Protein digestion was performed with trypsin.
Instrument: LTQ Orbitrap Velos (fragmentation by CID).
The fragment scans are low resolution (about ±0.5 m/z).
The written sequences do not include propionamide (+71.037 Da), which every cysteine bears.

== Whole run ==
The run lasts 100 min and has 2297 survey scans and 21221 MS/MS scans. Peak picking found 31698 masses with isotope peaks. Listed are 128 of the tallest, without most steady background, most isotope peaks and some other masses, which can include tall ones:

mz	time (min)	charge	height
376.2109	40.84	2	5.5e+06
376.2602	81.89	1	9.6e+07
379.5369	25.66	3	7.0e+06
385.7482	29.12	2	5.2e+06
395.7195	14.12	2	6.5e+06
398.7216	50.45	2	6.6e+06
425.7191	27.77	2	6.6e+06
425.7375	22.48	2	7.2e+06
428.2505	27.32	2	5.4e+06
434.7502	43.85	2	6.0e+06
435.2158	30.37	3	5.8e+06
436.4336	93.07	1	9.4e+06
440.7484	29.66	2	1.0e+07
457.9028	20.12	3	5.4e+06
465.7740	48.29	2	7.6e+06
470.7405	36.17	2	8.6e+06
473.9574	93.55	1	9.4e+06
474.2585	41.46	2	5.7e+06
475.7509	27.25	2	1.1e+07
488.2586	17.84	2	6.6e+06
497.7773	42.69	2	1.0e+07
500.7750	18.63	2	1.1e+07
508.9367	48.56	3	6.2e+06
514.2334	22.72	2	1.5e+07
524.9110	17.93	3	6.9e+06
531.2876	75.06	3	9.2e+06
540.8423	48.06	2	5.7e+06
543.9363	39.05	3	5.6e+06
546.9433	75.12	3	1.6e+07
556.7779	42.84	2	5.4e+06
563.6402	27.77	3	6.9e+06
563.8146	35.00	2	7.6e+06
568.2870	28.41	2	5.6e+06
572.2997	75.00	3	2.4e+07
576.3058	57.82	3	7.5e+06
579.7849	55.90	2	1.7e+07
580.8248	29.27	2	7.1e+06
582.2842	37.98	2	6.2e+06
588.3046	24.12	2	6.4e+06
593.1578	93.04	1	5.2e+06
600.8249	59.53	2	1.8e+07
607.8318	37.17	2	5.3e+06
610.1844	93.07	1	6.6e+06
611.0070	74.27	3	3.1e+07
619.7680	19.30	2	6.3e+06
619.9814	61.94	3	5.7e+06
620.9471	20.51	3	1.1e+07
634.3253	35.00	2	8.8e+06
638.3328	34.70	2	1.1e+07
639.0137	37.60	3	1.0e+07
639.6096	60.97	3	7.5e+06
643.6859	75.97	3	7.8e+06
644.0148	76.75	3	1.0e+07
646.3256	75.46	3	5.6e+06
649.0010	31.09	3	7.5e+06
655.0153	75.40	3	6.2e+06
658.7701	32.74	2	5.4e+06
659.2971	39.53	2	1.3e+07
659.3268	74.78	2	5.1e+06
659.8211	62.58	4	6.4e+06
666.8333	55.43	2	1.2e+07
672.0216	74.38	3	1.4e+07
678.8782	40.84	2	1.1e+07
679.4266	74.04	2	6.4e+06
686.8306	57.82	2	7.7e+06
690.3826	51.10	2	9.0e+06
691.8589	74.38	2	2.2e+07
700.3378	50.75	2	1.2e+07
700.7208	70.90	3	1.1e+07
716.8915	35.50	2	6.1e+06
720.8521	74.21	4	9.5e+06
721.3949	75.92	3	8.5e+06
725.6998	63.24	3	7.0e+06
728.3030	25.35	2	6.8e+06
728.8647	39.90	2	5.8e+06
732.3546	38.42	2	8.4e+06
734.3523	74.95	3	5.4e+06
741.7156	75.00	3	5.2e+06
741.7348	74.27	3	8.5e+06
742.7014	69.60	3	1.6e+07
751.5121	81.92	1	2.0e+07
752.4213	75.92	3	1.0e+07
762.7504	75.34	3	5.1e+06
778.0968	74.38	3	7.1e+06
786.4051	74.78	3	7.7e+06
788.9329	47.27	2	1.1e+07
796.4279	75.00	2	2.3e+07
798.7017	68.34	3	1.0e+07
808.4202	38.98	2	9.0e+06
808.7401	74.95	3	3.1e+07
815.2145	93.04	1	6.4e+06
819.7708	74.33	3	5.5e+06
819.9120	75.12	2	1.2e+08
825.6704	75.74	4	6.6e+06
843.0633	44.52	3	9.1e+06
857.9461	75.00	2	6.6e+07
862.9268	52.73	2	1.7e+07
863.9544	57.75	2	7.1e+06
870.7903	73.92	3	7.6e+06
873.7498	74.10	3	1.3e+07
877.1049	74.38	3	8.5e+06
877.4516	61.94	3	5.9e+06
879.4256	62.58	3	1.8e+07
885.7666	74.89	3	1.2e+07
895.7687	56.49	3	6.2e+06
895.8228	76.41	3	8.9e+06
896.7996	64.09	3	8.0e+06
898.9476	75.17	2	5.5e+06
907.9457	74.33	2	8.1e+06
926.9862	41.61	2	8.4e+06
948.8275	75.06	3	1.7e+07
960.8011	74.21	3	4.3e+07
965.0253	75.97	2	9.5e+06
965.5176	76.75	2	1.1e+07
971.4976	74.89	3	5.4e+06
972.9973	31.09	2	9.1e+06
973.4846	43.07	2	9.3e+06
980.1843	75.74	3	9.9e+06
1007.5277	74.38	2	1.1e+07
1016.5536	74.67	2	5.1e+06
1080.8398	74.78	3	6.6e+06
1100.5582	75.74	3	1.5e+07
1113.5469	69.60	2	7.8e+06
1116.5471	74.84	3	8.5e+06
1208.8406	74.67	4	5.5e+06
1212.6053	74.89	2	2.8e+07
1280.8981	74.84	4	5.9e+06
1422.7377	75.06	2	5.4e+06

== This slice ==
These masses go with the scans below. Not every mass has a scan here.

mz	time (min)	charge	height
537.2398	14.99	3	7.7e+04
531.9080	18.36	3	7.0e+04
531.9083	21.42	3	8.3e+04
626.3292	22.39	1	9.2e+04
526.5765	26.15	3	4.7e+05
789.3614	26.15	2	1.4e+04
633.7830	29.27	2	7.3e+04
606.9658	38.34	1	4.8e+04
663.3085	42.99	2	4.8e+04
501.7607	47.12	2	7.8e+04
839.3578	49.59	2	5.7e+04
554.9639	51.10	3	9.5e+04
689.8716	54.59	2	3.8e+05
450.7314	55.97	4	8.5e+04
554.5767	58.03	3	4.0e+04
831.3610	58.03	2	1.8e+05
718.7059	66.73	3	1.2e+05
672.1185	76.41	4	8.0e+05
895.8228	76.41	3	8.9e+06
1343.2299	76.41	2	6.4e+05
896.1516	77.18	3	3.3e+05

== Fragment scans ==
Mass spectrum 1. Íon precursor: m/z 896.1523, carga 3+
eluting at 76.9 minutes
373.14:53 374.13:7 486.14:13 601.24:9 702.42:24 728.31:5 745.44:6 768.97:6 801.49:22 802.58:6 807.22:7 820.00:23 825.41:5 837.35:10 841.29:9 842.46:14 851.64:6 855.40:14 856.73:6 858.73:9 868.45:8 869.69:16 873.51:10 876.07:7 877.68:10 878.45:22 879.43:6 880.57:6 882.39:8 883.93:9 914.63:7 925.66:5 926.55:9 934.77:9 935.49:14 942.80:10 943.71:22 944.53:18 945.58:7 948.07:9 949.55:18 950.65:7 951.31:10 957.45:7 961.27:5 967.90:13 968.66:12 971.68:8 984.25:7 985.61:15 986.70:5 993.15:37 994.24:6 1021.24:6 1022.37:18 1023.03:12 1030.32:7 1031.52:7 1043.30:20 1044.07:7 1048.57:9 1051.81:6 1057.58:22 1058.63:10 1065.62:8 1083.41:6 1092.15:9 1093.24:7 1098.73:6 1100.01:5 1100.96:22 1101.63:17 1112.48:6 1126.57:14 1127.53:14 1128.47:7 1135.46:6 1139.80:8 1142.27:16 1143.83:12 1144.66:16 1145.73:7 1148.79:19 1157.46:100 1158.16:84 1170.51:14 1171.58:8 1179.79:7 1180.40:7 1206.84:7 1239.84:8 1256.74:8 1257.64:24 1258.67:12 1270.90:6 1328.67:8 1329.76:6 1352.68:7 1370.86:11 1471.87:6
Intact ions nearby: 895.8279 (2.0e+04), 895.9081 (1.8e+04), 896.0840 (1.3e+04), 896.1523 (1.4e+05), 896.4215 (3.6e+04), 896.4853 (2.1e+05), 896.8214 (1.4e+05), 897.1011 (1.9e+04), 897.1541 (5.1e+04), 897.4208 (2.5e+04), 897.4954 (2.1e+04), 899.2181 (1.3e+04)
Fragment ions:
373.14	y3 +PEK
601.24	y5 +DI
702.42	y6 +T
801.49	y7 +V
914.63	y8 +L
985.61	y9 +A
873.51	b9
1031.52	b11 +AS
1144.66	b12 +L
1257.64	b13 +L
1370.86	b14 +L
1471.87	b15 +T
851.64	b17^2+ +TE
943.71	b19^2+ +AL
993.15	b20^2+ +V
1157.46	b23^2+ +TDI
1270.90	b25^2+ +PE
855.40	b9-H2O
926.55	b10-H2O
1126.57	b12-H2O
842.46	b17-H2O^2+
934.77	b19-H2O^2+
1092.15	b22-H2O^2+
1148.79	b23-H2O^2+
374.13	y3 isotope
802.58	y7 isotope
986.70	y9 isotope
1145.73	b12 isotope
1258.67	b13 isotope
ID: SALQN(deam)ASSIASLLLTTEALVTDIPEK
P(correct): 75%
Next best: SALQ(deam)NASSIASLLLTTEALVTDIPEK (prob. 20%)

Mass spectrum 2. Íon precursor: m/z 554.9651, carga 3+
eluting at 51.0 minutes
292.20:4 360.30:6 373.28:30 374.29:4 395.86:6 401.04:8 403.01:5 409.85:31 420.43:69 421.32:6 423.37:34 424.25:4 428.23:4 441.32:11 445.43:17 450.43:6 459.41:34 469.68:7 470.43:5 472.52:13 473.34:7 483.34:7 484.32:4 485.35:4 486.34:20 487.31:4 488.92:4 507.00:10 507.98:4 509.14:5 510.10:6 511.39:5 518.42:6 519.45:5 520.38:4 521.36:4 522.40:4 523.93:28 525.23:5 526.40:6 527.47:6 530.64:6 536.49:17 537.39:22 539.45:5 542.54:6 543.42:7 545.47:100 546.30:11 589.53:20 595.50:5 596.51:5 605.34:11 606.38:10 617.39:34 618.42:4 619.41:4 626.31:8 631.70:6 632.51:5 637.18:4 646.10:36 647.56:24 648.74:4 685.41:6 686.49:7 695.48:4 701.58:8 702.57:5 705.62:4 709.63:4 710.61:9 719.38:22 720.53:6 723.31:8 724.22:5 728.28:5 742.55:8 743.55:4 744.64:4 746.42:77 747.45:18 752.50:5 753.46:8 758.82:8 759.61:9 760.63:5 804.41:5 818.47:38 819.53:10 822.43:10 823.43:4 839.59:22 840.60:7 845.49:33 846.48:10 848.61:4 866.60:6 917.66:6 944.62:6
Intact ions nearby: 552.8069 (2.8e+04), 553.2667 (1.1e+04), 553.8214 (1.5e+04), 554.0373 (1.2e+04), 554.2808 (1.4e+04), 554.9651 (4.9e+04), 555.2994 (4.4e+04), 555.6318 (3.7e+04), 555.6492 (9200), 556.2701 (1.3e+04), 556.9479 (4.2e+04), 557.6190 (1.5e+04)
Fragment ions:
373.28	y3 +PEK
486.34	y4 +L
617.39	y5 +M
746.42	y6 +E
845.49	y7 +V
423.37	y7^2+
944.62	y8 +V
292.20	b2 +YK
719.38	b6
818.47	b7 +V
409.85	b7^2+
459.41	b8^2+ +V
523.93	b9^2+ +E
589.53	b10^2+ +M
646.10	b11^2+ +L
758.82	b13^2+ +PE
374.29	y3 isotope
487.31	y4 isotope
618.42	y5 isotope
720.53	b6 isotope
747.45	y6 isotope
819.53	b7 isotope
846.48	y7 isotope
ID: YKIDAQVVEMLPEK
P(correct): 99%
Next best: none in contention

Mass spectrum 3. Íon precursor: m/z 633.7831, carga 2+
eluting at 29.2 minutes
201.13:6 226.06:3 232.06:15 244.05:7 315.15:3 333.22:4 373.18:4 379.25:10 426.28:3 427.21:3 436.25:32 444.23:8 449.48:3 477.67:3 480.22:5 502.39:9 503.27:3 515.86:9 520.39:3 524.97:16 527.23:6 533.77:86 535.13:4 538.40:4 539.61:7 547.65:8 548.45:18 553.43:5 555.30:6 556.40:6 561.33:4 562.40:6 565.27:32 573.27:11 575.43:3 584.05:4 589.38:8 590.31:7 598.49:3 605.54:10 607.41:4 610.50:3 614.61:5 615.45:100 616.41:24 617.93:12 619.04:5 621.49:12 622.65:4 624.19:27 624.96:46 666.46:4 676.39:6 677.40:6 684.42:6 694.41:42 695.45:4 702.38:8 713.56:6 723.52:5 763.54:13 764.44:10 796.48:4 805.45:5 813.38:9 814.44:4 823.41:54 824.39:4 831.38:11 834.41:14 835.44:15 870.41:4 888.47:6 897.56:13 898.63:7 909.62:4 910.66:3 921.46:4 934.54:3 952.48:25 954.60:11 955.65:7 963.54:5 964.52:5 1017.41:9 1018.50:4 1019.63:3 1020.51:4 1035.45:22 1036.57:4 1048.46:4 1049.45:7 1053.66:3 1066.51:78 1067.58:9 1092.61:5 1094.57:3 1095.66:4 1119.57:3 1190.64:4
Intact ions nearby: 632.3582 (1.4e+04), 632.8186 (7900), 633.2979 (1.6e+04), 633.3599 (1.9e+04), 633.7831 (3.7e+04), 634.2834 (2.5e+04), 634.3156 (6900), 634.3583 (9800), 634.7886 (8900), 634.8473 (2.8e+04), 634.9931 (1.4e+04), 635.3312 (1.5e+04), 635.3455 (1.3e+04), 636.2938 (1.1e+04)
Fragment ions:
232.06	y2 +GR
379.25	y3 +F
436.25	y4 +G
565.27	y5 +E
694.41	y6 +E
823.41	y7 +E
952.48	y8 +E
1066.51	y9 +N
533.77	y9^2+
201.13	b2 +SI
315.15	b3 +N
444.23	b4 +E
573.27	b5 +E
702.38	b6 +E
831.38	b7 +E
888.47	b8 +G
1035.45	b9 +F
1092.61	b10 +G
676.39	y6-H2O
677.40	y6-NH3
805.45	y7-H2O
1048.46	y9-H2O
1049.45	y9-NH3
524.97	y9-H2O^2+
426.28	b4-H2O
555.30	b5-H2O
813.38	b7-H2O
870.41	b8-H2O
1017.41	b9-H2O
624.96	precursor-H2O^2+
695.45	y6 isotope
824.39	y7 isotope
1036.57	b9 isotope
1067.58	y9 isotope
ID: SINEEEEGFGR
P(correct): 99%
Next best: none in contention

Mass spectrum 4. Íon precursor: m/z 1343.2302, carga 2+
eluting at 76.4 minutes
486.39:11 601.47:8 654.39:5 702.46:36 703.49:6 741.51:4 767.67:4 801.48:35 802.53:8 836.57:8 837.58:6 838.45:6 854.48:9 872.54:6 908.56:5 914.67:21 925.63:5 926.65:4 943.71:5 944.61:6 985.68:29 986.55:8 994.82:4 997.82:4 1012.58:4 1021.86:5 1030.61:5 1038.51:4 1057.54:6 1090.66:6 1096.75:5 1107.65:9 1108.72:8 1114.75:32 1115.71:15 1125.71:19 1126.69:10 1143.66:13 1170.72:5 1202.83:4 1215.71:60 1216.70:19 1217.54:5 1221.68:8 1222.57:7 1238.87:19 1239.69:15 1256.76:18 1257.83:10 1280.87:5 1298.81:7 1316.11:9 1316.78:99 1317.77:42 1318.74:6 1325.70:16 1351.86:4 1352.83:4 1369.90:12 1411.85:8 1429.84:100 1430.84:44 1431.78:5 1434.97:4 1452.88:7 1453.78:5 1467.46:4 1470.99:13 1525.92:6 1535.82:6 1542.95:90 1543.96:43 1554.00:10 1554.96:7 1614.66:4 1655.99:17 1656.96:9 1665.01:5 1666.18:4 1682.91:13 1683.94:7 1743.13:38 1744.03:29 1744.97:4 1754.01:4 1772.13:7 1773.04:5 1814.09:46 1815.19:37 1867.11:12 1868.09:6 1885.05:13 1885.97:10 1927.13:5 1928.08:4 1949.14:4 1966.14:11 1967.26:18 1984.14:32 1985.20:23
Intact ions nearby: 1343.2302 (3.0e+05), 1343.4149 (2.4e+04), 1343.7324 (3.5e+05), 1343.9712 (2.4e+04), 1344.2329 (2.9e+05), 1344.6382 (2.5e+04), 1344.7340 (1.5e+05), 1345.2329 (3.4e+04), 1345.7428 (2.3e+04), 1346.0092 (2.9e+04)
Fragment ions:
486.39	y4
601.47	y5 +D
702.46	y6 +T
801.48	y7 +V
914.67	y8 +L
985.68	y9 +A
1114.75	y10 +E
1215.71	y11 +T
1316.78	y12 +T
1429.84	y13 +L
1542.95	y14 +L
1655.99	y15 +L
1743.13	y16 +S
1814.09	y17 +A
1927.13	y18 +I
872.54	b9
1030.61	b11 +AS
1143.66	b12 +L
1256.76	b13 +L
1369.90	b14 +L
1470.99	b15 +T
1772.13	b18 +TEA
1885.05	b19 +L
1984.14	b20 +V
1096.75	y10-H2O
1298.81	y12-H2O
1411.85	y13-H2O
1525.92	y14-NH3
654.39	b7-H2O
741.51	b8-H2O
854.48	b9-H2O
925.63	b10-H2O
1012.58	b11-H2O
1125.71	b12-H2O
1238.87	b13-H2O
1351.86	b14-H2O
1352.83	b14-NH3
1452.88	b15-H2O
1554.00	b16-H2O
1682.91	b17-H2O
1754.01	b18-H2O
1867.11	b19-H2O
1966.14	b20-H2O
703.49	y6 isotope
802.53	y7 isotope
986.55	y9 isotope
1216.70	y11 isotope
1257.83	b13 isotope
1317.77	y12 isotope
1430.84	y13 isotope
1543.96	y14 isotope
1656.96	y15 isotope
1744.03	y16 isotope
1773.04	b18 isotope
1815.19	y17 isotope
1885.97	b19 isotope
1928.08	y18 isotope
1985.20	b20 isotope
ID: SALQNASSIASLLLTTEALVTDIPEK
P(correct): 99%
Next best: none in contention

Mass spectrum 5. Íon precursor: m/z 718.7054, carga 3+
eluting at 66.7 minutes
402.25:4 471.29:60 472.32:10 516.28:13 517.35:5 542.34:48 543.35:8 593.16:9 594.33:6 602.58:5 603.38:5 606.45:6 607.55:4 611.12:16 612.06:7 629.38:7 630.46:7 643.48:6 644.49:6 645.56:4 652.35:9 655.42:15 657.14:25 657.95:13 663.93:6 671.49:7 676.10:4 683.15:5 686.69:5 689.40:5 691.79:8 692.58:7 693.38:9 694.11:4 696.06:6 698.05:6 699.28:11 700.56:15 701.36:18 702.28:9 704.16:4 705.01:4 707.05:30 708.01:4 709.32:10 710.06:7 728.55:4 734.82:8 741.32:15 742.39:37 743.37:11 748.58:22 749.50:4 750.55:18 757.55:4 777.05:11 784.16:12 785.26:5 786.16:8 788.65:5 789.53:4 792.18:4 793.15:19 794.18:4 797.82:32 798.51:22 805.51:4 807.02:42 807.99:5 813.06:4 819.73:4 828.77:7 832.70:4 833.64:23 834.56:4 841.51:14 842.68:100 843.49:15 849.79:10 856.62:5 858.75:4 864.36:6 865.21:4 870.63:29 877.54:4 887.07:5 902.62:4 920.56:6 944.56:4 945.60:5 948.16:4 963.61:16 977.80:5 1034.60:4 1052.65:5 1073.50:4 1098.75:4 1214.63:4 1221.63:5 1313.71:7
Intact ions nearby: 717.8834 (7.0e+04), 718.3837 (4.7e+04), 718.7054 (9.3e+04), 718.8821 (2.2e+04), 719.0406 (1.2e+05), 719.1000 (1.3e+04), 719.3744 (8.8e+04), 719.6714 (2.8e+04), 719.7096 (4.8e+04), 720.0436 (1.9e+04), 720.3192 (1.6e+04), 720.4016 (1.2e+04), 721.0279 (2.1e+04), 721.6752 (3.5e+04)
Fragment ions:
471.29	y5
542.34	y6 +A
655.42	y7 +L
742.39	y8 +S
841.51	y9 +V
663.93	y13^2+
849.79	y16^2+ +EEI
963.61	y18^2+ +DI
1214.63	b10
1313.71	b11 +V
657.14	b11^2+
707.05	b12^2+ +V
750.55	b13^2+ +S
807.02	b14^2+ +L
842.68	b15^2+ +A
797.82	b14-H2O^2+
833.64	b15-H2O^2+
472.32	y5 isotope
543.35	y6 isotope
743.37	y8 isotope
ID: VEDIEEIRDDVVSLAPAGAR
P(correct): 99%
Next best: none in contention

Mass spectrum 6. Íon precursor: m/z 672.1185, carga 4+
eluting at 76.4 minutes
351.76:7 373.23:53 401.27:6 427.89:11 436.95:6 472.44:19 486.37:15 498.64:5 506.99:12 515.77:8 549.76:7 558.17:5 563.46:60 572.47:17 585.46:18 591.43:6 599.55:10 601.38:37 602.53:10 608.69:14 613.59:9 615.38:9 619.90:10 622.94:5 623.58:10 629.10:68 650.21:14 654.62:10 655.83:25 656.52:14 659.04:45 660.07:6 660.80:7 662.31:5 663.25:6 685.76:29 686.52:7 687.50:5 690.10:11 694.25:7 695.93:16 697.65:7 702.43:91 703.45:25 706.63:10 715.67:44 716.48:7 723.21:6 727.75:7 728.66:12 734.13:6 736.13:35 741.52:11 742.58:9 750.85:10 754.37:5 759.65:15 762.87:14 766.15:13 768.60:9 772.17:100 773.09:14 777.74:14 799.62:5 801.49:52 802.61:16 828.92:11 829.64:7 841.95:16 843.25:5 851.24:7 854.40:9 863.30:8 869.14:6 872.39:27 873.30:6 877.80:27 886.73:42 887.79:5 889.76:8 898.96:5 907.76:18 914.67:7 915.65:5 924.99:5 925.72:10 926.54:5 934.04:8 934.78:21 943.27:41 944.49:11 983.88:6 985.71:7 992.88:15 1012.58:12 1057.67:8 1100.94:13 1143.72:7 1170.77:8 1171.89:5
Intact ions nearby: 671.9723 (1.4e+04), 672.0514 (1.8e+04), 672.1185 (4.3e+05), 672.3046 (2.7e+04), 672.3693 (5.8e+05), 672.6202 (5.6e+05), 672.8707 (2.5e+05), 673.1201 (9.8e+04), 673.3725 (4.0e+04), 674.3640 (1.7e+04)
Same neutral mass as scan 4, in a different charge state and at about the same time. Recurring here: that scan's y4, y5, y6, y7, y8 and y9.
Fragment ions:
373.23	y3 +PEK
486.37	y4 +I
601.38	y5 +D
702.43	y6 +T
351.76	y6^2+
801.49	y7 +V
401.27	y7^2+
914.67	y8 +L
985.71	y9 +A
659.04	y12^2+ +TTE
715.67	y13^2+ +L
772.17	y14^2+ +L
907.76	y17^2+ +ASL
585.46	b6
629.10	b13^2+
736.13	b15^2+ +LT
886.73	b18^2+ +TEA
943.27	b19^2+ +L
992.88	b20^2+ +V
1012.58	b11-H2O
619.90	b13-H2O^2+
841.95	b17-H2O^2+
872.39	y16^2+ or b9
602.53	y5 isotope
703.45	y6 isotope
802.61	y7 isotope
915.65	y8 isotope
ID: SALQNASSIASLLLTTEALVTDIPEK
P(correct): 99%
Next best: none in contention

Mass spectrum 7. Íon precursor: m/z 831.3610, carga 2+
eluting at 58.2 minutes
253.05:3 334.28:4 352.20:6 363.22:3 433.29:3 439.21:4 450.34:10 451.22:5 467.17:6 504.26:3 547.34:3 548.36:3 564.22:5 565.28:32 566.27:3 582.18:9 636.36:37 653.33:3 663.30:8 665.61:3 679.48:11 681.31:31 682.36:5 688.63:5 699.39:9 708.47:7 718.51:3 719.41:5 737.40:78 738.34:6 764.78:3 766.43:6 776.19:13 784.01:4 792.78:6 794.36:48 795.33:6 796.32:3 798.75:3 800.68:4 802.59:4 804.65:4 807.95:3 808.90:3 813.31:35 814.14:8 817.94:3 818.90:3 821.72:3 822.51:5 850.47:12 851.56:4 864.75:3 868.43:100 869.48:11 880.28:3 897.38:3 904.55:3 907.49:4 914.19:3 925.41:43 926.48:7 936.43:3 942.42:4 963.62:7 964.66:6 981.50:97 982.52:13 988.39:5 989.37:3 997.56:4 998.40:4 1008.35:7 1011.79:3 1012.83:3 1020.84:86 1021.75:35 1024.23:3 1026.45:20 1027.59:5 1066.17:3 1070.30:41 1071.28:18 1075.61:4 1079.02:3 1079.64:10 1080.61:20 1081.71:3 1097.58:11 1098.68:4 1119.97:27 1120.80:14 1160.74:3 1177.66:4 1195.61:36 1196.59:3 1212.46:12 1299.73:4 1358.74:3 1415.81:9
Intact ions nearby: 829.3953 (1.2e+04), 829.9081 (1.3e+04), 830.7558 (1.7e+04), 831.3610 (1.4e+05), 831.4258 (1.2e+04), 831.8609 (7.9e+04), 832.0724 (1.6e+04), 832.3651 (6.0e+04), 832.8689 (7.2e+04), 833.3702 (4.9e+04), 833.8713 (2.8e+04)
Fragment ions:
363.22	y3 +TSR
450.34	y4 +S
565.28	y5 +D
636.36	y6 +A
737.40	y7 +T
868.43	y8 +M
981.50	y9 +L
1080.61	y10 +V
1195.61	y11 +D
1358.74	y12 +Y
1415.81	y13 +G
467.17	b4
582.18	b5 +D
681.31	b6 +V
794.36	b7 +L
925.41	b8 +M
1026.45	b9 +T
1097.58	b10 +A
1212.46	b11 +D
433.29	y4-NH3
547.34	y5-H2O
548.36	y5-NH3
719.41	y7-H2O
850.47	y8-H2O
1177.66	y11-H2O
699.39	y13-H2O^2+
564.22	b5-H2O
663.30	b6-H2O
907.49	b8-H2O
1079.64	b10-H2O
439.21	a4
653.33	a6
766.43	a7
897.38	a8
566.27	y5 isotope
682.36	b6 isotope
738.34	y7 isotope
795.33	b7 isotope
851.56	y8-H2O isotope
869.48	y8 isotope
926.48	b8 isotope
982.52	y9 isotope
1027.59	b9 isotope
1081.71	y10 isotope
1098.68	b10 isotope
1196.59	y11 isotope
ID: DMGYDVLMTADSTSR
P(correct): 99%
Next best: none in contention

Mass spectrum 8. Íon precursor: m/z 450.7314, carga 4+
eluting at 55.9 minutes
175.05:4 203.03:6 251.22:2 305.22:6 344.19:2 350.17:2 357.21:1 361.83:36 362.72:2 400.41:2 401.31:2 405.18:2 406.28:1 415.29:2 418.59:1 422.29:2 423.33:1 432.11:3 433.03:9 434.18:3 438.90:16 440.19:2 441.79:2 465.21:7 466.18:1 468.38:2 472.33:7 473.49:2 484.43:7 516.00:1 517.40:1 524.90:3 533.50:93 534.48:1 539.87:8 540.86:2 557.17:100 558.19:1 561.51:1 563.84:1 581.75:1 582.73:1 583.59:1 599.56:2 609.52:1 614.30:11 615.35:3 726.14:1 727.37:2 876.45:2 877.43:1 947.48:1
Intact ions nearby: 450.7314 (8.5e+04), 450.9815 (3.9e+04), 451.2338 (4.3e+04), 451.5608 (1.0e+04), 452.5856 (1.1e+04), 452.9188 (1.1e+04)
Fragment ions:
472.33	y4
305.22	y5^2+ +H
361.83	y6^2+ +L
524.90	y9^2+ +PND
484.43	y12^3+ +DMR
533.50	y13^3+ +F
557.17	y14^3+ +A
203.03	b2 +MA
465.21	b4 +FD
539.87	b9^2+
466.18	b4 isotope
473.49	y4 isotope
ID: MAFDMRPNDLHALIR
P(correct): 95%
Next best: none in contention

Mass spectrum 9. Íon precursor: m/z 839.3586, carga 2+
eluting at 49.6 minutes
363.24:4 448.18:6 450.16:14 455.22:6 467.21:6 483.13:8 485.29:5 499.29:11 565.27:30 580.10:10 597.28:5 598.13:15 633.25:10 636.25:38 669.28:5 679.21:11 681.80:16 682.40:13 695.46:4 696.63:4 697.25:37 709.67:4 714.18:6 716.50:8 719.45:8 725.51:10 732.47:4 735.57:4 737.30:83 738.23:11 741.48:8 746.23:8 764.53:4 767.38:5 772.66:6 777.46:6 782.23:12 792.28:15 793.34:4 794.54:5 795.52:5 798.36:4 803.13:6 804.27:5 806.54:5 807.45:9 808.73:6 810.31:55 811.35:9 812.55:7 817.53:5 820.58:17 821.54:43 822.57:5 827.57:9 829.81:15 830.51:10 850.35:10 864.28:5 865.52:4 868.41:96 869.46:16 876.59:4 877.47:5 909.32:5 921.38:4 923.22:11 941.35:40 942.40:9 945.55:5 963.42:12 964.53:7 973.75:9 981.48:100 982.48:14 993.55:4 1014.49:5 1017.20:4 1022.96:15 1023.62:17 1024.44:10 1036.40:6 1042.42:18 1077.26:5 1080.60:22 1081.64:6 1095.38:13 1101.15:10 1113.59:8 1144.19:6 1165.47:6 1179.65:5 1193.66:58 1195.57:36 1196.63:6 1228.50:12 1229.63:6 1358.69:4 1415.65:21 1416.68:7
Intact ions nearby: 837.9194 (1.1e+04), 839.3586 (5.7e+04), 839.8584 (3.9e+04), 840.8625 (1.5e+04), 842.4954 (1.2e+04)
Against scan 7, this peptide measures about 16.00 Da heavier. Recurring here: scan 7's y6, y7, y8, y9, y10, y11, y12 and y13. Shifted by that mass: scan 7's b4 to 483.13, b5 to 598.13, b6 to 697.25, b7 to 810.31, b8 to 941.35.
Fragment ions:
363.24	y3 +TSR
450.16	y4 +S
565.27	y5 +D
636.25	y6 +A
737.30	y7 +T
868.41	y8 +M
981.48	y9 +L
1080.60	y10 +V
1195.57	y11 +D
1358.69	y12 +Y
1415.65	y13 +G
483.13	b4
598.13	b5 +D
697.25	b6 +V
810.31	b7 +L
941.35	b8 +M
1042.42	b9 +T
1113.59	b10 +A
1228.50	b11 +D
850.35	y8-H2O
963.42	y9-H2O
580.10	b5-H2O
679.21	b6-H2O
792.28	b7-H2O
1095.38	b10-H2O
455.22	a4
669.28	a6
830.51	precursor-H2O^2+
738.23	y7 isotope
793.34	b7-H2O isotope
811.35	b7 isotope
869.46	y8 isotope
942.40	b8 isotope
982.48	y9 isotope
1081.64	y10 isotope
1196.63	y11 isotope
1229.63	b11 isotope
ID: DM(ox)GYDVLMTADSTSR
P(correct): 99%
Next best: none in contention

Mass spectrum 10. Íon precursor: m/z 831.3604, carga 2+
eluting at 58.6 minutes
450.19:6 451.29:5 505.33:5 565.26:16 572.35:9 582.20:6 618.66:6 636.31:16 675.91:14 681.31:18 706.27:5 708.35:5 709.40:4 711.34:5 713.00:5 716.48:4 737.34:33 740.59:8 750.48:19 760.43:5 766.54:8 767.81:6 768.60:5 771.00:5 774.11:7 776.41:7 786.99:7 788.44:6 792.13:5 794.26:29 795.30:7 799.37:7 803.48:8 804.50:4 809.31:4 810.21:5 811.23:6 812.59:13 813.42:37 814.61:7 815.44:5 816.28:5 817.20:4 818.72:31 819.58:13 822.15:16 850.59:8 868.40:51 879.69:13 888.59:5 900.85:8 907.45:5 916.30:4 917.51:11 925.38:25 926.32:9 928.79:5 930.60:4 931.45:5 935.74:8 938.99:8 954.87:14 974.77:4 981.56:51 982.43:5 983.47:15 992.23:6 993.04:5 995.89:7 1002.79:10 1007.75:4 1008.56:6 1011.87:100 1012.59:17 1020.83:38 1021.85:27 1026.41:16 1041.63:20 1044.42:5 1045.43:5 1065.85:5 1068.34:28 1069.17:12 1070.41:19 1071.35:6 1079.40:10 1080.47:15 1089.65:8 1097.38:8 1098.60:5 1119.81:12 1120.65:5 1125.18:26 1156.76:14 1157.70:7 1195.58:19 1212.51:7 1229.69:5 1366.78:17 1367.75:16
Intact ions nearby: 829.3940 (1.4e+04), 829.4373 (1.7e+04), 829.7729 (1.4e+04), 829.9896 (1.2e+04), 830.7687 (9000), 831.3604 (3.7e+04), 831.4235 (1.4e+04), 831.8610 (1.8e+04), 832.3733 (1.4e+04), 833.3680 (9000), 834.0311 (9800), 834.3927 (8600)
The same precursor as scan 7 and at about the same time. Recurring here: that scan's b11, y5, y6, y7, y8, y9, y10 and y11.
Fragment ions:
565.26	y5
636.31	y6 +A
737.34	y7 +T
868.40	y8 +M
981.56	y9 +L
1080.47	y10 +V
1195.58	y11 +D
708.35	y13^2+ +GY
582.20	b5
681.31	b6 +V
794.26	b7 +L
925.38	b8 +M
1026.41	b9 +T
1097.38	b10 +A
1212.51	b11 +D
776.41	b7-H2O
907.45	b8-H2O
1079.40	b10-H2O
795.30	b7 isotope
926.32	b8 isotope
982.43	y9 isotope
ID: DMGYDVLMTADSTSR
P(correct): 99%
Next best: none in contention

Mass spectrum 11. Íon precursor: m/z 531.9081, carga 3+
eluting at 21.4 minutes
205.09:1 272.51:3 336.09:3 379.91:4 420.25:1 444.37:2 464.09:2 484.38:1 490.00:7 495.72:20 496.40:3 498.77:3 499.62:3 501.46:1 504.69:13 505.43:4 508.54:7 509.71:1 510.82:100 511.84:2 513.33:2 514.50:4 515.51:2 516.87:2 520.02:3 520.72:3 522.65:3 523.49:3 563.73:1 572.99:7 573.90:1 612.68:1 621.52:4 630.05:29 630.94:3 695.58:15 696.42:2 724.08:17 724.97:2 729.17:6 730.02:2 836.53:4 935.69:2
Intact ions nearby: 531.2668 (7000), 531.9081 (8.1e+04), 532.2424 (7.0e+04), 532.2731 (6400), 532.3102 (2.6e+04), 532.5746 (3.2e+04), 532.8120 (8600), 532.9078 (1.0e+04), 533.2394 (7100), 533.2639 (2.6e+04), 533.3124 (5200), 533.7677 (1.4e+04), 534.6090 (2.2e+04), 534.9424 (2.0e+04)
Fragment ions:
379.91	y6^2+
444.37	y7^2+ +E
508.54	y8^2+ +Q
572.99	y9^2+ +E
630.05	y10^2+ +N
695.58	y11^2+ +M
724.08	y12^2+ +G
336.09	b3 +M(ox)GM
516.87	b9-H2O^2+
ID: M(ox)GMNEQEVDNVRR
P(correct): 99%
Next best: none in contention

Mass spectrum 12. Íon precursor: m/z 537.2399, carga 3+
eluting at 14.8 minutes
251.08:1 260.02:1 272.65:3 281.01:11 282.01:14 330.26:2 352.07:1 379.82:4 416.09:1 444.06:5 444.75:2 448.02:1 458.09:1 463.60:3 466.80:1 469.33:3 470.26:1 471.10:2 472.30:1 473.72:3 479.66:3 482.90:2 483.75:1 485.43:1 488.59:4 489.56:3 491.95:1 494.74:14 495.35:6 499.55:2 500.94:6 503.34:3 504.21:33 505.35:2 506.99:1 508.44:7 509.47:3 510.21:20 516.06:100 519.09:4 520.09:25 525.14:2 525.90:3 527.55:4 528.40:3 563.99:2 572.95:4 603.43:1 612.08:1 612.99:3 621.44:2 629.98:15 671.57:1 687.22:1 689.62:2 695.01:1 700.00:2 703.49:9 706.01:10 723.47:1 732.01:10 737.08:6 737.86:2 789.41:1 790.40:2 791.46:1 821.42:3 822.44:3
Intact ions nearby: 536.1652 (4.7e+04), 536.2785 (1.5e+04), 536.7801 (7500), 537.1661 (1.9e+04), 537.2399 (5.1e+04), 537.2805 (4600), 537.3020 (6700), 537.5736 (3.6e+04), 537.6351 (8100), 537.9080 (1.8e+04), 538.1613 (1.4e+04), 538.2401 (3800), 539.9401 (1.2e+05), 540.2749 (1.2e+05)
Against scan 11, the neutral mass is about 16.00 Da heavier. Shared peaks include that scan's y6^2+, y8^2+, y9^2+ and y10^2+. Moved by the same mass, divided by the ion's charge: that scan's y11^2+ to 703.49, y12^2+ to 732.01.
Fragment ions:
379.82	y6^2+
508.44	y8^2+ +QE
572.95	y9^2+ +E
629.98	y10^2+ +N
703.49	y11^2+ +M(ox)
732.01	y12^2+ +G
ID: M(ox)GM(ox)NEQEVDNVRR
P(correct): 99%
Next best: none in contention

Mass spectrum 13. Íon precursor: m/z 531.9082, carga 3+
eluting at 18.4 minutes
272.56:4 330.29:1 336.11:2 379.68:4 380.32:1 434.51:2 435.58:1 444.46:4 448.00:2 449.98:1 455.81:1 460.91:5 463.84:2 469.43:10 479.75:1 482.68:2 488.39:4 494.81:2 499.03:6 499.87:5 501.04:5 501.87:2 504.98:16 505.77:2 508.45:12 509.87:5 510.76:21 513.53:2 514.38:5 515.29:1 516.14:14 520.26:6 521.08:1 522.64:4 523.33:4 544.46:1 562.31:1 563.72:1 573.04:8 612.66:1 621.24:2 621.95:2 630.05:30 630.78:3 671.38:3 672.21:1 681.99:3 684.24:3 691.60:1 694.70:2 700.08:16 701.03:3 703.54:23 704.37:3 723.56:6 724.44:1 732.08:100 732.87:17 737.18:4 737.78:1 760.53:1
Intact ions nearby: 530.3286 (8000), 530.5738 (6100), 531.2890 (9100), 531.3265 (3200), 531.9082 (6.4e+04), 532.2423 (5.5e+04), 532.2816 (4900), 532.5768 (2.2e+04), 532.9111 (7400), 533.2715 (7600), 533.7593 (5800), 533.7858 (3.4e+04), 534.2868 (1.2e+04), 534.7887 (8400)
Same precursor as scan 11, but 3 min earlier. A modification may sit on another residue here, which would move the fragments between the two sites. Recurring here: that scan's y6^2+, y7^2+, y8^2+, y9^2+ and y10^2+.
Fragment ions:
379.68	y6^2+
444.46	y7^2+ +E
508.45	y8^2+ +Q
573.04	y9^2+ +E
630.05	y10^2+ +N
703.54	y11^2+ +M(ox)
469.43	y11^3+
732.08	y12^2+ +G
ID: MGM(ox)NEQEVDNVRR
P(correct): 95%
Next best: none in contention

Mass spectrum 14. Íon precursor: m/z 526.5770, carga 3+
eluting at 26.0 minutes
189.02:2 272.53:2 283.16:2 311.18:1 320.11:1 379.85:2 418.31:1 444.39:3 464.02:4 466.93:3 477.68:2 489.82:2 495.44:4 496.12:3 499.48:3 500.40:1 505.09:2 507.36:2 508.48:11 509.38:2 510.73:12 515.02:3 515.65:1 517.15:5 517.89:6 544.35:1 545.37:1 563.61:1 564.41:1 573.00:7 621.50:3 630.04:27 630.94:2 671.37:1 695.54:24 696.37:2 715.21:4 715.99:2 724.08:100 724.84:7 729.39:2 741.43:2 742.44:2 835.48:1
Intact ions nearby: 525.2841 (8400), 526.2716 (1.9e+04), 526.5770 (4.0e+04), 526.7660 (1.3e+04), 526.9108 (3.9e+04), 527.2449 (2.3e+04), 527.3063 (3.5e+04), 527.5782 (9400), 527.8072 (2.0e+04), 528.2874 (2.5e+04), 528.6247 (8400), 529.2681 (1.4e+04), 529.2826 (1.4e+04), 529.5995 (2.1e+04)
Relative to scan 11, this peptide measures about 15.99 Da lighter. The peaks in common include scan 11's y7^2+, y8^2+, y9^2+, y10^2+, y11^2+ and y12^2+.
Fragment ions:
444.39	y7^2+
508.48	y8^2+ +Q
573.00	y9^2+ +E
630.04	y10^2+ +N
695.54	y11^2+ +M
464.02	y11^3+
724.08	y12^2+ +G
517.89	b9^2+
741.43	y6-NH3
ID: MGMNEQEVDNVRR
P(correct): 99%
Next best: none in contention

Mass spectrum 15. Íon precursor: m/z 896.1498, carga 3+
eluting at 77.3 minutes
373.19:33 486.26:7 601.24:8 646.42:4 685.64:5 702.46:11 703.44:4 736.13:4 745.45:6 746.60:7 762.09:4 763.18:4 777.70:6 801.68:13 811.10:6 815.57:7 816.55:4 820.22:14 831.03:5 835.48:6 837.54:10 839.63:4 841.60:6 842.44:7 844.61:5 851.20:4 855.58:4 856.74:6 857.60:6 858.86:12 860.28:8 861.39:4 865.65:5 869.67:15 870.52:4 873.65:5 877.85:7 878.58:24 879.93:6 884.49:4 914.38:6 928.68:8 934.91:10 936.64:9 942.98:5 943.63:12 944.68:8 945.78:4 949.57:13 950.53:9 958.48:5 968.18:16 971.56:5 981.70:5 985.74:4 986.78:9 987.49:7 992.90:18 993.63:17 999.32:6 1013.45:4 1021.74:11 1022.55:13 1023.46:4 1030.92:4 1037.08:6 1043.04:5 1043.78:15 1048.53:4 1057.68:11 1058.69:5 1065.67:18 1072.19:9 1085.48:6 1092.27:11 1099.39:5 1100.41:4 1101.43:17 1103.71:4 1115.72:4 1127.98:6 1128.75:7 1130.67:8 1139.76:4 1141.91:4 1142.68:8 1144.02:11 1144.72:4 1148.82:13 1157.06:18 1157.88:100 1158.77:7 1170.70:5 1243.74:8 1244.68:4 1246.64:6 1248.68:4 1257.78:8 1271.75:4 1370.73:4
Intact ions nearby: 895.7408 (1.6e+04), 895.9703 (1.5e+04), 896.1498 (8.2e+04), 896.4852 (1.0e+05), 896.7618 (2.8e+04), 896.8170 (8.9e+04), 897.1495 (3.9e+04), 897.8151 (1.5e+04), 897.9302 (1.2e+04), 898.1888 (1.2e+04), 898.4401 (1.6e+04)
Relative to scan 4, the neutral mass is about 0.98 Da heavier. The peaks in common include that scan's y4, y5, y6, y7 and y9.
Fragment ions:
373.19	y3 +PEK
486.26	y4 +I
601.24	y5 +D
702.46	y6 +T
801.68	y7 +V
985.74	y9 +AL
1144.02	y22^2+
873.65	b9
1144.72	b12 +ASL
1257.78	b13 +L
1370.73	b14 +L
943.63	b19^2+
1043.78	b21^2+ +VT
1101.43	b22^2+ +D
1157.88	b23^2+ +I
1092.27	b22-H2O^2+
1148.82	b23-H2O^2+
703.44	y6 isotope
ID: SALQN(deam)ASSIASLLLTTEALVTDIPEK
P(correct): 85%
Next best: SALQ(deam)NASSIASLLLTTEALVTDIPEK (prob. 10%)

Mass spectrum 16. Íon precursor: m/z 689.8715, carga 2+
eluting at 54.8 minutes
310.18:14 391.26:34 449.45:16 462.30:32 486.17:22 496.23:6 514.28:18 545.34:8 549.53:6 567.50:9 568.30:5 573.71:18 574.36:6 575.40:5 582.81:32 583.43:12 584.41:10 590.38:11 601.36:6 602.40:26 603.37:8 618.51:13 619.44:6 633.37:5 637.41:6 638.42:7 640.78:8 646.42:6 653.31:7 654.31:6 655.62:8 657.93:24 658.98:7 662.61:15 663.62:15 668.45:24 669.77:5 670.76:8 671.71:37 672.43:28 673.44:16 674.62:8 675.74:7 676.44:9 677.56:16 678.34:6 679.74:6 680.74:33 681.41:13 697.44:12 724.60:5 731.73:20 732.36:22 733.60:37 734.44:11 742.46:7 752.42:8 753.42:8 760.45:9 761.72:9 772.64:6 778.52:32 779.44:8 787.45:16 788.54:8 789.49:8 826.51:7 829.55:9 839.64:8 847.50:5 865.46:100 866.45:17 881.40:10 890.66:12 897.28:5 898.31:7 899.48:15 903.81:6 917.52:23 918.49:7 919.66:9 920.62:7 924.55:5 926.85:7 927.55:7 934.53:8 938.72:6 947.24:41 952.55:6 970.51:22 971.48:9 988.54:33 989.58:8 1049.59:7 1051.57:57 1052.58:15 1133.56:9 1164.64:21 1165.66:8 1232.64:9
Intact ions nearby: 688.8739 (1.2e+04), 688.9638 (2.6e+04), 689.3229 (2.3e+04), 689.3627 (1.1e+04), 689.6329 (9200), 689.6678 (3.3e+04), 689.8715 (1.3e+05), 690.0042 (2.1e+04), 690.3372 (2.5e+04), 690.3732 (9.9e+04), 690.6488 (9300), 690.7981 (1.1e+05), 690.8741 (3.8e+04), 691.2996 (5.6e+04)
Fragment ions:
391.26	y3 +PFK
462.30	y4 +A
590.38	y5 +Q
778.52	y7 +ST
865.46	y8 +S
1051.57	y9 +W
1164.64	y10 +L
582.81	y10^2+
633.37	y11^2+ +T
514.28	b4
601.36	b5 +S
917.52	b8 +STQ
988.54	b9 +A
1232.64	b11 +PF
760.45	y7-H2O
847.50	y8-H2O
310.18	b3-H2O
496.23	b4-H2O
899.48	b8-H2O
970.51	b9-H2O
680.74	precursor-H2O^2+
779.44	y7 isotope
866.45	y8 isotope
918.49	b8 isotope
989.58	b9 isotope
1052.58	y9 isotope
1165.66	y10 isotope
ID: ITLWSSTQAPFK
P(correct): 99%
Next best: none in contention

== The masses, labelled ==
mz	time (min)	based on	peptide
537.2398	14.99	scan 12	M(ox)GM(ox)NEQEVDNVRR
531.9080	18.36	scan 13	MGM(ox)NEQEVDNVRR
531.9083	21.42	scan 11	M(ox)GMNEQEVDNVRR
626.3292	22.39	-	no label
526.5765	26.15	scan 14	MGMNEQEVDNVRR
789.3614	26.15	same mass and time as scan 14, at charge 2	MGMNEQEVDNVRR
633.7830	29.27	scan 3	SINEEEEGFGR
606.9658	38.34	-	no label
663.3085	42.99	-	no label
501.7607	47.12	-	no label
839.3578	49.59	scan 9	DM(ox)GYDVLMTADSTSR
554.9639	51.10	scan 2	YKIDAQVVEMLPEK
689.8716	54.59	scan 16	ITLWSSTQAPFK
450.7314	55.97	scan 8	MAFDMRPNDLHALIR
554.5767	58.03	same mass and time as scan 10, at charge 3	DMGYDVLMTADSTSR
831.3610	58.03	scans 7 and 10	DMGYDVLMTADSTSR
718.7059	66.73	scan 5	VEDIEEIRDDVVSLAPAGAR
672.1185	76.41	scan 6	SALQNASSIASLLLTTEALVTDIPEK
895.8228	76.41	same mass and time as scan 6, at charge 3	SALQNASSIASLLLTTEALVTDIPEK
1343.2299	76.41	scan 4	SALQNASSIASLLLTTEALVTDIPEK
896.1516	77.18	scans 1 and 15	SALQN(deam)ASSIASLLLTTEALVTDIPEK (site uncertain)